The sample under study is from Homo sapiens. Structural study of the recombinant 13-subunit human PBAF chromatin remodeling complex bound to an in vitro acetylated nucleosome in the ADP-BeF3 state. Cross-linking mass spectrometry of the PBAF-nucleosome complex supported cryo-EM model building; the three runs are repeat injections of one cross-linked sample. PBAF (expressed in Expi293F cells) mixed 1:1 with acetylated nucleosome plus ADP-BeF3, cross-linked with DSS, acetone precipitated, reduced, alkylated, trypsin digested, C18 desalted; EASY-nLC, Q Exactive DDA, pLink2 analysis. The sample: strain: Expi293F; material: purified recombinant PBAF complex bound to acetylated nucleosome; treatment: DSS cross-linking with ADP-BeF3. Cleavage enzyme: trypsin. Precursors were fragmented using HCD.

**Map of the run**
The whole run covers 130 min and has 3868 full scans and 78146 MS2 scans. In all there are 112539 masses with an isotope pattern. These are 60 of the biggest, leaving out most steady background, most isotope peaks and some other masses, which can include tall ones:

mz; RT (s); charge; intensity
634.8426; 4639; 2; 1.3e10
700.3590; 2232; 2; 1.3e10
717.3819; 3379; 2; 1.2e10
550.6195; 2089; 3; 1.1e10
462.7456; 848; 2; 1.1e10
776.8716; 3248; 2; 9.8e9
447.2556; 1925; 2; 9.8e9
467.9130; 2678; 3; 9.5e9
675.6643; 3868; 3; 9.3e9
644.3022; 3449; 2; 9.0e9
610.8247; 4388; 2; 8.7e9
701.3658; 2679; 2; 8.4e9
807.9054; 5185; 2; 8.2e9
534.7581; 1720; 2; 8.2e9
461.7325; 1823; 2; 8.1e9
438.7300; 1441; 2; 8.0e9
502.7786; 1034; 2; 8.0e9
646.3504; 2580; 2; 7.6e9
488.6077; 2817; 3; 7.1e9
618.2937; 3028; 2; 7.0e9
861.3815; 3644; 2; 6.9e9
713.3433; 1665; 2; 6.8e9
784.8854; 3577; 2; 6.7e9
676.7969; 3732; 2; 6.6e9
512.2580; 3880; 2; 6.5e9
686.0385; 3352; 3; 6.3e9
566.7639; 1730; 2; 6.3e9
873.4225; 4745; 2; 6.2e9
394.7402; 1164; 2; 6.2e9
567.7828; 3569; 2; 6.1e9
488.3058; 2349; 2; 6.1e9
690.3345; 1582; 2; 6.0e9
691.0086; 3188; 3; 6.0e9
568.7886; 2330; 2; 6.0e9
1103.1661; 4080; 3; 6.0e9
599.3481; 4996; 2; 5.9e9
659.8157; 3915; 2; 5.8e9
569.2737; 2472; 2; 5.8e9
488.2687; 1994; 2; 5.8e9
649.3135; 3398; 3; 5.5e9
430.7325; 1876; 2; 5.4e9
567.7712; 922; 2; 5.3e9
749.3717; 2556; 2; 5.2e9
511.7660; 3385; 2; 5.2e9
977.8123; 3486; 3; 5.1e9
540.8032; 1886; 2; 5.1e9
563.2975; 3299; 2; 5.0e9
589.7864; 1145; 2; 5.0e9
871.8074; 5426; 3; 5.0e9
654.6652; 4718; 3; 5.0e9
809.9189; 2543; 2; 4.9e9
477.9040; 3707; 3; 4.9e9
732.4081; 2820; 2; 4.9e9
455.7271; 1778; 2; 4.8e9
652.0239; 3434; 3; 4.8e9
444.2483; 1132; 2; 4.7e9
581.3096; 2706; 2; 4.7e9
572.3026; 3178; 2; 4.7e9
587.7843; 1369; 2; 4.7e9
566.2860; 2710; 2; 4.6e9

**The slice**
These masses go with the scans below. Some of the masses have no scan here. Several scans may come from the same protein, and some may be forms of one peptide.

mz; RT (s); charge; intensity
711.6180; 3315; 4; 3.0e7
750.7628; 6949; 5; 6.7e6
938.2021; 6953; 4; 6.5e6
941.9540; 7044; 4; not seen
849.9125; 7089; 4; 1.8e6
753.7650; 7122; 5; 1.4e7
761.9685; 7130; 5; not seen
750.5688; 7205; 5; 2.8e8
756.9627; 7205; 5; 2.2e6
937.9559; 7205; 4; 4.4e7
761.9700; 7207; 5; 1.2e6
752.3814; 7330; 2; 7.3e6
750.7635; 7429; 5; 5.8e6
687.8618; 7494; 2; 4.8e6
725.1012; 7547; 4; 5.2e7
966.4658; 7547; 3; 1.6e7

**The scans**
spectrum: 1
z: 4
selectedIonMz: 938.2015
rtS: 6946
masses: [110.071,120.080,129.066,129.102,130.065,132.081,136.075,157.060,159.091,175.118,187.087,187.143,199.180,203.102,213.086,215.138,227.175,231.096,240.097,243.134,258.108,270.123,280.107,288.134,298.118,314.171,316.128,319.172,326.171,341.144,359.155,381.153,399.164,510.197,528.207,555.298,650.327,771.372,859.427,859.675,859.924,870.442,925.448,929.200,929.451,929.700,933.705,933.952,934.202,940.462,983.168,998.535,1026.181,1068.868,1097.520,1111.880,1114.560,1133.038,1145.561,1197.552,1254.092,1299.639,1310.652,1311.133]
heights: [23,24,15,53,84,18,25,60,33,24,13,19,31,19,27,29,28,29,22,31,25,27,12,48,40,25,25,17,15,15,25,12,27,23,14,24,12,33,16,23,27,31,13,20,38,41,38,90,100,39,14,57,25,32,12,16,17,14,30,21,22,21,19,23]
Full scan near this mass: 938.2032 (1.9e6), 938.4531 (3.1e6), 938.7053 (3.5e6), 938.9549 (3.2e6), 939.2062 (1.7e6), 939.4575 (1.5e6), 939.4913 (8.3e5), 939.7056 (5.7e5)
Ion assignments:
y(1) +R 175.118
y(3) +GS 319.172
y(5) +HV 555.298
y(7) +SE 771.372
y(8) +V 870.442
y(9) +K 998.535
y(11) +WN(deam) 1299.639
y(11) 2+ 650.327
y(18) 2+ 1097.520
y(19) 2+ +A 1133.038
y(20) 2+ +E 1197.552
y(21) 2+ +L 1254.092
y(22) 2+ +L 1310.652
y(25) 3+ +TLL 983.168
y(26) 3+ +E 1026.181
y(27) 3+ +Q 1068.868
y(28) 3+ +E 1111.880
y(29) 3+ +T 1145.561
y(29) 4+ 859.427
b(2) +EW 316.128
b(2)-H2O 298.118
b(3)-H2O 399.164
b(4)-H2O 528.207
a(2) 288.134
p-H2O 4+ 933.705
p-NH3 4+ 933.952
internal TL-CO 187.143
internal LL-CO 199.180
internal TE-CO 203.102
internal TE-H2O 213.086
internal TL 215.138
internal LL 227.175
internal TE 231.096
internal EQ-H2O 240.097
internal LE 243.134
internal EQ 258.108
internal LEA 314.171
internal TEQ-H2O 341.144
internal TEQ 359.155
imm H 110.071
imm Y 136.075
imm W 159.091
y(29) 4+ iso1 859.675
y(29) 4+ iso2 859.924
p-NH3 4+ iso1 934.202
Peptide: EWTEQETLLLLEALEMYKDDWN(deam)KVSEHVGSR
How sure: 98%

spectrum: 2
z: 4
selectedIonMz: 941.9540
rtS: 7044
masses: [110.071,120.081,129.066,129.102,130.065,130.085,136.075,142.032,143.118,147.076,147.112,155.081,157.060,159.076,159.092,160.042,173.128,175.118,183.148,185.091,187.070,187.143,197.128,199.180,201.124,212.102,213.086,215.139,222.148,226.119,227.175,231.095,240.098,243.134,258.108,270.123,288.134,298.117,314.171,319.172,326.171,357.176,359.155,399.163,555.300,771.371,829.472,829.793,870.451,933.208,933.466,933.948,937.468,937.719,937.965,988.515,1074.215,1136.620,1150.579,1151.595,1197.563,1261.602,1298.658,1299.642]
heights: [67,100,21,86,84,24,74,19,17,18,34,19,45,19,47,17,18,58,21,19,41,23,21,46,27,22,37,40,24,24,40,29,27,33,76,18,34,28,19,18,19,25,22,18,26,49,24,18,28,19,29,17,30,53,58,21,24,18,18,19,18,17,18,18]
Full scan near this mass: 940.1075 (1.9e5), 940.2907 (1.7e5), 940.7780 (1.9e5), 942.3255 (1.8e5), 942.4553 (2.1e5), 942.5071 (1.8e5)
Against scan 1, the neutral mass is about 15.01 Da heavier. Recurring here: that scan's y(1), y(3), y(5), y(7) and y(8). Moved by the same mass, divided by the ion's charge: that scan's y(21) 2+ to 1261.602.
Ion assignments:
y(1) +R 175.118
y(3) +GS 319.172
y(5) +HV 555.300
y(7) +SE 771.371
y(8) +V 870.451
y(11) +WNK 1298.658
y(21) 2+ 1261.602
b(30) 3+ 1197.563
b(2)-H2O 298.117
b(3)-H2O 399.163
a(2) 288.134
internal LEA 314.171
internal TEQ 359.155
imm H 110.071
imm Y 136.075
imm W 159.092
Peptide: EWTEQETLLLLEALEM(ox)YKDDWNKVSEHVGSR
How sure: 90%

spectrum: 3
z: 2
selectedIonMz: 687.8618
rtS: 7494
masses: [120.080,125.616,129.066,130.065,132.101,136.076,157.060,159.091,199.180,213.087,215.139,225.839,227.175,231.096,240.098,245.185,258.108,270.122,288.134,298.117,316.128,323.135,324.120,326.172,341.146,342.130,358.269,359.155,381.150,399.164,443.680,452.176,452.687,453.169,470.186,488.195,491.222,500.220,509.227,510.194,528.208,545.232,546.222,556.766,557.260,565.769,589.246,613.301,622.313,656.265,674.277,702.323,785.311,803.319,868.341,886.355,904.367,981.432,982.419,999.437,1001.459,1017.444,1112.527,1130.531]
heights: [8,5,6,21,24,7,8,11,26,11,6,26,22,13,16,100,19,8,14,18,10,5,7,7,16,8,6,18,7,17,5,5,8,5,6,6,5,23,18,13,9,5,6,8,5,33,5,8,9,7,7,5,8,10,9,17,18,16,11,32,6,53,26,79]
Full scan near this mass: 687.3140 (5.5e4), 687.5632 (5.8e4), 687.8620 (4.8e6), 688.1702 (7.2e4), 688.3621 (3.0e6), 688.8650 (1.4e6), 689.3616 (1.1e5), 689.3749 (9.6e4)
Ion assignments:
y(1) +L 132.101
y(2) +L 245.185
y(3) +L 358.269
b(2) +EW 316.128
b(4) +TE 546.222
b(5) +Q 674.277
b(6) +E 803.319
b(7) +T 904.367
b(8) +L 1017.444
b(9) +L 1130.531
y(2)-H2O 227.175
b(2)-H2O 298.117
b(3)-H2O 399.164
b(4)-H2O 528.208
b(5)-H2O 656.265
b(6)-H2O 785.311
b(7)-H2O 886.355
b(8)-H2O 999.437
b(9)-H2O 1112.527
a(2) 288.134
internal TE-H2O 213.087
internal TL 215.139
internal TE 231.096
internal EQ-H2O 240.098
internal EQ 258.108
internal TEQ-H2O 341.146
internal TEQ 359.155
internal TEQE 488.195
internal WTEQ 545.232
imm W 159.091
Peptide: EWTEQETLLLL
How sure: 90%

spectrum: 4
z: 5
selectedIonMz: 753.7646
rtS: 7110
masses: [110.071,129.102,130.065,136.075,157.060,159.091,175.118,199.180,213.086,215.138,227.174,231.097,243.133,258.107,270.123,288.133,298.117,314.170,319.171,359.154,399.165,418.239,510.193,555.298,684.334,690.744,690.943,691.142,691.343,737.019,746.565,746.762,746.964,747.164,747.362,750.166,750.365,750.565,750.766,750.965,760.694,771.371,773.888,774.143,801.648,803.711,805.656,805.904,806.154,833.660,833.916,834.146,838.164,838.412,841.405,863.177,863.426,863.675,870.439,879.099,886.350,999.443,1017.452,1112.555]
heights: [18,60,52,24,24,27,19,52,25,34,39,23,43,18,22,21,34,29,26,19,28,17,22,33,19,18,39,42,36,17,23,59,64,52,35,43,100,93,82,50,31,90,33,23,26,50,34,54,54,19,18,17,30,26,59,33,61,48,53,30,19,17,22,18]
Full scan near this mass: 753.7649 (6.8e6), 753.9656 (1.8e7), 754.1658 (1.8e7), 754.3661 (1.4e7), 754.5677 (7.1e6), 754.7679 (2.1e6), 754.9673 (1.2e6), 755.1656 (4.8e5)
Same neutral mass as scan 2, at another charge. Recurring here: scan 2's y(1), y(3), y(5), y(7) and y(8).
Ion assignments:
y(1) +R 175.118
y(3) +GS 319.171
y(4) +V 418.239
y(5) +H 555.298
y(6) +E 684.334
y(7) +S 771.371
y(8) +V 870.439
y(18) 3+ 737.019
y(19) 3+ +A 760.694
y(20) 3+ +E 803.711
y(21) 3+ +L 841.405
y(22) 3+ +L 879.099
y(29) 5+ 690.744
b(8) 1017.452
b(2)-H2O 298.117
b(3)-H2O 399.165
b(7)-H2O 886.350
b(8)-H2O 999.443
a(2) 288.133
p-H2O 5+ 750.166
p-NH3 5+ 750.365
internal LEA 314.170
internal TEQ 359.154
imm H 110.071
imm Y 136.075
imm W 159.091
y(29) 5+ iso1 690.943
y(29) 5+ iso2 691.142
y(29) 5+ iso3 691.343
p-NH3 5+ iso1 750.565
p-NH3 5+ iso2 750.766
p-NH3 5+ iso3 750.965
Peptide: EWTEQETLLLLEALEM(ox)YKDDWNKVSEHVGSR
How sure: 90%

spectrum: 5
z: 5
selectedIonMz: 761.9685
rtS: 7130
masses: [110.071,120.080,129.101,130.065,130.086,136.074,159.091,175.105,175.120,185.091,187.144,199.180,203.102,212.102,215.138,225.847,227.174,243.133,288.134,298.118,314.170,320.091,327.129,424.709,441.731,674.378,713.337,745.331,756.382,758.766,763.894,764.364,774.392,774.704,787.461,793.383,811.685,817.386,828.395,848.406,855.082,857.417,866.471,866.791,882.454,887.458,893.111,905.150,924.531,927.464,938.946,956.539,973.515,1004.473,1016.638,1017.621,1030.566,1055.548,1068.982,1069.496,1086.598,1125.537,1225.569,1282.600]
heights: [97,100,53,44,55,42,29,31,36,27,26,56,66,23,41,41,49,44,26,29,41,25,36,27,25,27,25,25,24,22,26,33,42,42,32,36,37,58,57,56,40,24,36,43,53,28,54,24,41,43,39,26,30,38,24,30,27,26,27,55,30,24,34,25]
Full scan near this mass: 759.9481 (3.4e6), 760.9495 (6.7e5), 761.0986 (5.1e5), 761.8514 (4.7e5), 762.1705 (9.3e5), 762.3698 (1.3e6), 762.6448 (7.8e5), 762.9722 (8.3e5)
Ion assignments:
y(1) +R 175.120
y(7) 828.395
y(8) +V 927.464
y(9) +K 1055.548
y(13) 2+ 793.383
y(14) 2+ +K 857.417
y(15) 2+ +Y 938.946
y(16) 2+ +M 1004.473
y(17) 2+ +E 1068.982
y(18) 2+ +L 1125.537
y(20) 2+ +EA 1225.569
y(20) 3+ 817.386
y(21) 3+ +L 855.082
y(14)-H2O 2+ 848.406
b(2)-H2O 298.118
a(2) 288.134
internal LEA 314.170
imm H 110.071
imm Y 136.074
imm W 159.091
Peptide: EWTEQETLLLLEALEMYKDDWNKVSEH(cam)VGSR
How sure: 30%
Close rivals: EWTEQETLLLLEALEMYKDDWNKVSE(cam)HVGSR, 10%; something unlisted, 60%

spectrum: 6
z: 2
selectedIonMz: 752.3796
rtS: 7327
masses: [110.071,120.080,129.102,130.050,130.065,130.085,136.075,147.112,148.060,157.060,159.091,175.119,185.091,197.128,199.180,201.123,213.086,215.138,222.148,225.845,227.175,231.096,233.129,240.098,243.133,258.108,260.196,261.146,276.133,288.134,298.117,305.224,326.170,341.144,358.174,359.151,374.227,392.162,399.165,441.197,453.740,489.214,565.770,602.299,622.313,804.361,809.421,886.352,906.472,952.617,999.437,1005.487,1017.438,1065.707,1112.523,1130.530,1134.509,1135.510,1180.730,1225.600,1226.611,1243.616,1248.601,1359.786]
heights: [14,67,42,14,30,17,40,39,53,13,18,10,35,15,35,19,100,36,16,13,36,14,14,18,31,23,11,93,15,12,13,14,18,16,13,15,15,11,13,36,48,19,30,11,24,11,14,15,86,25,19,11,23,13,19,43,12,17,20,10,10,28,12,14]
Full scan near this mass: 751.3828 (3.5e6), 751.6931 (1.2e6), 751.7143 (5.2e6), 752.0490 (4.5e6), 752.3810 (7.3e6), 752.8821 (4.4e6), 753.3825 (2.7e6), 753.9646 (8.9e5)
Ion assignments:
y(1) +E 148.060
y(2) +L 261.146
y(3) +L 374.227
b(9) 1130.530
b(10) +L 1243.616
y(1)-H2O 130.050
y(2)-H2O 243.133
b(2)-H2O 298.117
b(3)-H2O 399.165
b(7)-H2O 886.352
b(8)-H2O 999.437
b(9)-H2O 1112.523
b(10)-H2O 1225.600
a(2) 288.134
imm W 159.091
b(10)-H2O iso1 1226.611
Peptide: EWTEQETLLLLE
How sure: 90%

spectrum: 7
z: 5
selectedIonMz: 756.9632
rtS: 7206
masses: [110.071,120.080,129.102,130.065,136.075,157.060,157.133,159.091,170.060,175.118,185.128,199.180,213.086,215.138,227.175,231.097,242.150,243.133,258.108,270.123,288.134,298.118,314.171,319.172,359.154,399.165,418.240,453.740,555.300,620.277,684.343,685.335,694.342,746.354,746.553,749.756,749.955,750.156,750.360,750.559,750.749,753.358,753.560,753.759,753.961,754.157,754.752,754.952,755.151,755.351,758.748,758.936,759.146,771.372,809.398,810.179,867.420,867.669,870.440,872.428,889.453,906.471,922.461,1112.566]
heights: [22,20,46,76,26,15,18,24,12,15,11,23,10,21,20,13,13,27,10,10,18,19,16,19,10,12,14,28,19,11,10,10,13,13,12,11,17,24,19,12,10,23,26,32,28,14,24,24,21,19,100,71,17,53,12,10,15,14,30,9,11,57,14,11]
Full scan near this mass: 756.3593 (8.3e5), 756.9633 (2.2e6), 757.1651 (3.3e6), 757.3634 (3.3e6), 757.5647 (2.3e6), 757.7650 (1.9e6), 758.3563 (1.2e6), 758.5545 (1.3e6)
Ion assignments:
y(1) +R 175.118
y(3) +GS 319.172
y(4) +V 418.240
y(5) +H 555.300
y(6) +E 684.343
y(7) +S 771.372
y(8) +V 870.440
b(2)-H2O 298.118
b(3)-H2O 399.165
a(2) 288.134
p-H2O 5+ 753.358
p-NH3 5+ 753.560
internal LEA 314.171
internal TEQ 359.154
imm H 110.071
imm Y 136.075
imm W 159.091
p-NH3 5+ iso1 753.759
p-NH3 5+ iso2 753.961
p-NH3 5+ iso3 754.157
Peptide: EWTEQETLLLLEALEMYKDDW(diox)NKVSEHVGSR
How sure: 25%
Close rivals: EWTEQETLLLLEALEM(diox)YKDDWNKVSEHVGSR, 10%; something unlisted, 65%

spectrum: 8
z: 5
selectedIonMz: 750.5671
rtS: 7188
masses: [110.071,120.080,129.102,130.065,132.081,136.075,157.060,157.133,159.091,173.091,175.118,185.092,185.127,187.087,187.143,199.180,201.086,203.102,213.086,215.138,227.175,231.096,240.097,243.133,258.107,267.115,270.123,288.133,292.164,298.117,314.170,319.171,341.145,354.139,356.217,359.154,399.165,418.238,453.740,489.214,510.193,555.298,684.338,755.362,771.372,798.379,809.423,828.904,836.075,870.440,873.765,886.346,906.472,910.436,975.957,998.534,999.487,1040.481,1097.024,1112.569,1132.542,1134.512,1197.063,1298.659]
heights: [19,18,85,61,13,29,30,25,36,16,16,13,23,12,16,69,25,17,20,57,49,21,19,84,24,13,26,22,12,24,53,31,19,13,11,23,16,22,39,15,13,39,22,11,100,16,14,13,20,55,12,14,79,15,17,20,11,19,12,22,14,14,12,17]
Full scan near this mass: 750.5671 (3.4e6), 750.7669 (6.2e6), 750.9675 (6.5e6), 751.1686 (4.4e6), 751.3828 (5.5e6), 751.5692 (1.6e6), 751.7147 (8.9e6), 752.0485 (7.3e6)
Against scan 1, the neutral mass is about 0.98 Da lighter. Shared peaks include scan 1's y(1), y(3), y(5), y(7), y(8) and y(9). Moved by the same mass, divided by the ion's charge: that scan's y(11) to 1298.659, y(18) 2+ to 1097.024, y(19) 2+ to 1132.542, y(20) 2+ to 1197.063.
Ion assignments:
y(1) +R 175.118
y(3) +GS 319.171
y(4) +V 418.238
y(5) +H 555.298
y(6) +E 684.338
y(7) +S 771.372
y(8) +V 870.440
y(9) +K 998.534
y(10) +N 1112.569
y(11) +W 1298.659
y(14) 2+ +KDD 828.904
y(15) 2+ +Y 910.436
y(16) 2+ +M 975.957
y(17) 2+ +E 1040.481
y(18) 2+ +L 1097.024
y(19) 2+ +A 1132.542
y(19) 3+ 755.362
y(20) 2+ +E 1197.063
y(20) 3+ 798.379
y(21) 3+ +L 836.075
y(22) 3+ +L 873.765
b(2)-H2O 298.117
b(3)-H2O 399.165
b(7)-H2O 886.346
a(2) 288.133
internal LEA 314.170
internal TEQ-H2O 341.145
internal SEH 354.139
internal LLE 356.217
internal TEQ 359.154
imm H 110.071
imm Y 136.075
imm W 159.091
Peptide: EWTEQETLLLLEALEMYKDDWNKVSEHVGSR
How sure: 99%

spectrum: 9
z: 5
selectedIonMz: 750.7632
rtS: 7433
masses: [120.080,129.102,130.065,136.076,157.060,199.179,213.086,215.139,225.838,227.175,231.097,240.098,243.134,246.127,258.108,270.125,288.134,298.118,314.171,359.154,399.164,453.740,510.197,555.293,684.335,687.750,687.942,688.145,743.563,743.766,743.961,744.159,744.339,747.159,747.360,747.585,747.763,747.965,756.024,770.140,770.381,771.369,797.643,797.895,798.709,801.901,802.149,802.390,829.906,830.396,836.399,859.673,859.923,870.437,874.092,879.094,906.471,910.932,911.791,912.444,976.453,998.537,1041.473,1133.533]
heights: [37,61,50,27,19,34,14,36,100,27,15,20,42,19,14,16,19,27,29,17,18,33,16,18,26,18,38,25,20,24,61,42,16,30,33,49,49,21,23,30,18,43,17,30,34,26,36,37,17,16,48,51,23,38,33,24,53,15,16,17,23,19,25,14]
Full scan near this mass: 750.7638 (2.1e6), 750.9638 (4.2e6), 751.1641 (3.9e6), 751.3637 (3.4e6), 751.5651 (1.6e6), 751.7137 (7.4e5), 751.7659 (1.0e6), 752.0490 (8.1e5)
The same neutral mass as scan 1, at another charge, but 8 min later. Shared peaks include that scan's y(5), y(7), y(8) and y(9).
Ion assignments:
y(5) 555.293
y(6) +E 684.335
y(7) +S 771.369
y(8) +V 870.437
y(9) +K 998.537
y(15) 2+ 910.932
y(16) 2+ +M 976.453
y(20) 3+ 798.709
y(21) 3+ +L 836.399
y(22) 3+ +L 874.092
y(23) 3+ +L 911.791
b(2)-H2O 298.118
b(3)-H2O 399.164
a(2) 288.134
p-H2O 5+ 747.159
p-NH3 5+ 747.360
internal LEA 314.171
internal TEQ 359.154
imm Y 136.076
Peptide: EWTEQETLLLLEALEMYKDDWN(deam)KVSEHVGSR
How sure: 80%
Close rivals: something unlisted, 20%

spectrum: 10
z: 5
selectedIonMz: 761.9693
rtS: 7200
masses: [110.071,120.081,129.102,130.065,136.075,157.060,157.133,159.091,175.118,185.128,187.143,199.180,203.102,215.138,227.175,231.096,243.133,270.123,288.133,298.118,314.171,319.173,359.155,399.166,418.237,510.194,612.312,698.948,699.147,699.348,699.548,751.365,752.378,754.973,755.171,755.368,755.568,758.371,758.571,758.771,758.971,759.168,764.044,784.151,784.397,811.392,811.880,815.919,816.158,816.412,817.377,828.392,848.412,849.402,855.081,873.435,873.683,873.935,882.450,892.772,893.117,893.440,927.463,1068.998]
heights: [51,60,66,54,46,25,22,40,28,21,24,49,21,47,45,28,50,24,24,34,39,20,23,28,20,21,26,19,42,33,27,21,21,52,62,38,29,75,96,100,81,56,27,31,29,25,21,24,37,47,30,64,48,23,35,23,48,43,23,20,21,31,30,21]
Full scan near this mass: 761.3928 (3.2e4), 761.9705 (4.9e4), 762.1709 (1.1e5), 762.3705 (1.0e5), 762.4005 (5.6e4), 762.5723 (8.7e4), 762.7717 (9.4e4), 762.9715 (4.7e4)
Ion assignments:
y(1) +R 175.118
y(3) +GS 319.173
y(4) +V 418.237
y(5) +H(cam) 612.312
y(7) +SE 828.392
y(8) +V 927.463
y(17) 2+ 1068.998
y(20) 3+ +EAL 817.377
y(21) 3+ +L 855.081
y(22) 3+ +L 892.772
y(29) 5+ 698.948
y(14)-H2O 2+ 848.412
b(2)-H2O 298.118
b(3)-H2O 399.166
a(2) 288.133
p-H2O 5+ 758.371
p-NH3 5+ 758.571
internal LEA 314.171
internal TEQ 359.155
imm H 110.071
imm Y 136.075
imm W 159.091
y(29) 5+ iso1 699.147
y(29) 5+ iso2 699.348
y(29) 5+ iso3 699.548
p-NH3 5+ iso1 758.771
p-NH3 5+ iso2 758.971
p-NH3 5+ iso3 759.168
Peptide: EWTEQETLLLLEALEMYKDDWNKVSEH(cam)VGSR
How sure: 35%
Close rivals: something unlisted, 65%

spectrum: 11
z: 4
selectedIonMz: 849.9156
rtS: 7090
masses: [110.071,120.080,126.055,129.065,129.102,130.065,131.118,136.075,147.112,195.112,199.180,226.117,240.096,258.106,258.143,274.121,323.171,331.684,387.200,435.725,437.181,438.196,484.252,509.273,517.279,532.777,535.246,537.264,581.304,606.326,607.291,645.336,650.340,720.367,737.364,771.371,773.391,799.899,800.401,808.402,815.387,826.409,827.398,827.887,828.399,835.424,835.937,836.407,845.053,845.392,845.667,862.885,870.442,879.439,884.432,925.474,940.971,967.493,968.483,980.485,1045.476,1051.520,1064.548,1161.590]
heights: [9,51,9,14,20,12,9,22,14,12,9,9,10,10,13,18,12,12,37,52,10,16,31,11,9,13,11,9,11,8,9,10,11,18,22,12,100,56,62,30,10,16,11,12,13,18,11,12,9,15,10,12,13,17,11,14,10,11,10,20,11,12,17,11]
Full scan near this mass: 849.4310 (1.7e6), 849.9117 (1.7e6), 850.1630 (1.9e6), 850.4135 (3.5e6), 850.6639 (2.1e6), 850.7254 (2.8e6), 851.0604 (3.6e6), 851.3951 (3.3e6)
Ion assignments:
y(1) +K 147.112
y(13) 2+ 827.887
y(14) 2+ +L 884.432
y(15) 2+ +L 940.971
b(2) +GA 129.065
b(8) 815.387
b(10) +TE 1045.476
y(1)-H2O 129.102
p-NH3 4+ 845.667
imm Y 136.075
Peptide: GASAGREWTEQETLLLLEALEMYKDDWNK
How sure: 90%
Likely interfering peptide: LC(cam)YVALDFEQEMATAASSSSLEK, charge 3, m/z 850.73; its peaks: b(2) 274.121, b(3) 437.181, b(5) 607.291, y(7) 737.364, y(8) 808.402, y(9) 879.439, y(10) 980.485, y(11) 1051.520

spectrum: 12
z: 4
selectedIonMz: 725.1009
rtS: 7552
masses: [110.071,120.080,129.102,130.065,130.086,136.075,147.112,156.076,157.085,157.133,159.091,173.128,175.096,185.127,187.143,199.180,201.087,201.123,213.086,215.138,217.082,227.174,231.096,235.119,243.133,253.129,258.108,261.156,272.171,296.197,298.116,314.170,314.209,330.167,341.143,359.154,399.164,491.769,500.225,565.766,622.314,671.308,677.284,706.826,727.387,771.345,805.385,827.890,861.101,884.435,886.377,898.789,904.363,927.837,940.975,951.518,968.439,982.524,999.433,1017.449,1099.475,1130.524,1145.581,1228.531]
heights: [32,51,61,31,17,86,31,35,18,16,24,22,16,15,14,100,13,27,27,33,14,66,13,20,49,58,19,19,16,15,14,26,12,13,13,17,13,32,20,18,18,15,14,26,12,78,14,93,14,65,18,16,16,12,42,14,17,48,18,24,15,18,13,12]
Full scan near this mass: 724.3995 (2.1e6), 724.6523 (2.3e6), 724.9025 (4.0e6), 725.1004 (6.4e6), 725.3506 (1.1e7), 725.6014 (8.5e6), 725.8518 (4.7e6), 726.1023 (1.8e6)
Against scan 11, the neutral mass is about 499.26 Da lighter. Recurring here: scan 11's y(1), y(13) 2+, y(14) 2+ and y(15) 2+.
Ion assignments:
y(1) +K 147.112
y(2) +N 261.156
y(5) +DDW 677.284
y(6) +K 805.385
y(7) +Y 968.439
y(8) +M 1099.475
y(9) +E 1228.531
y(10) 2+ +L 671.308
y(11) 2+ +A 706.826
y(12) 2+ +E 771.345
y(13) 2+ +L 827.890
y(14) 2+ +L 884.435
y(15) 2+ +L 940.975
b(7) 904.363
b(8) +L 1017.449
b(9) +L 1130.524
y(1)-H2O 129.102
y(1)-NH3 130.086
b(2)-H2O 298.116
b(3)-H2O 399.164
b(8)-H2O 999.433
internal LEA 314.170
internal TEQ-H2O 341.143
internal TEQ 359.154
imm Y 136.075
imm W 159.091
Peptide: EWTEQETLLLLEALEMYKDDWNK
How sure: 99%

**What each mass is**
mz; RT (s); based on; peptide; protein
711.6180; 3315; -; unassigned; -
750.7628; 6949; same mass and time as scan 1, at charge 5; EWTEQETLLLLEALEMYKDDWN(deam)KVSEHVGSR; SMARCC1 (or a close relative)
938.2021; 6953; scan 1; EWTEQETLLLLEALEMYKDDWN(deam)KVSEHVGSR; SMARCC1 (or a close relative)
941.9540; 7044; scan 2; EWTEQETLLLLEALEM(ox)YKDDWNKVSEHVGSR; SMARCC1 (or a close relative)
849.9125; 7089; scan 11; GASAGREWTEQETLLLLEALEMYKDDWNK; SMARCC1
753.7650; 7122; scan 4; EWTEQETLLLLEALEM(ox)YKDDWNKVSEHVGSR; SMARCC1 (or a close relative)
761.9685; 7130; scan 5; EWTEQETLLLLEALEMYKDDWNKVSEH(cam)VGSR (only a guess); SMARCC1 (or a close relative), if the peptide is right
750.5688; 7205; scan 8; EWTEQETLLLLEALEMYKDDWNKVSEHVGSR; SMARCC1 (or a close relative)
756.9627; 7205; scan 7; EWTEQETLLLLEALEMYKDDW(diox)NKVSEHVGSR (only a guess); SMARCC1 (or a close relative), if the peptide is right
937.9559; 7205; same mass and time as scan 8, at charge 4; EWTEQETLLLLEALEMYKDDWNKVSEHVGSR; SMARCC1 (or a close relative)
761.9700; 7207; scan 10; EWTEQETLLLLEALEMYKDDWNKVSEH(cam)VGSR (only a guess); SMARCC1 (or a close relative), if the peptide is right
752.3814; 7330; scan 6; EWTEQETLLLLE; SMARCC1 (or a close relative)
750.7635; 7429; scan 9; EWTEQETLLLLEALEMYKDDWN(deam)KVSEHVGSR (uncertain); SMARCC1 (or a close relative), if the peptide is right
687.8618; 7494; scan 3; EWTEQETLLLL; SMARCC1 (or a close relative)
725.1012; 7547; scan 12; EWTEQETLLLLEALEMYKDDWNK; SMARCC1 (or a close relative)
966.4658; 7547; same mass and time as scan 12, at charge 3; EWTEQETLLLLEALEMYKDDWNK; SMARCC1 (or a close relative)

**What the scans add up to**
- Scans 1, 2, 3, 4, 6, 8, 11 and 12: 5 peptides of SWI/SNF complex subunit SMARCC1 (SMARCC1, Q92922). These scans cover residues 616-652 of its 1105 residues. 4 of the peptides could also come from a close relative. Scans 5, 7, 9 and 10 may belong here too.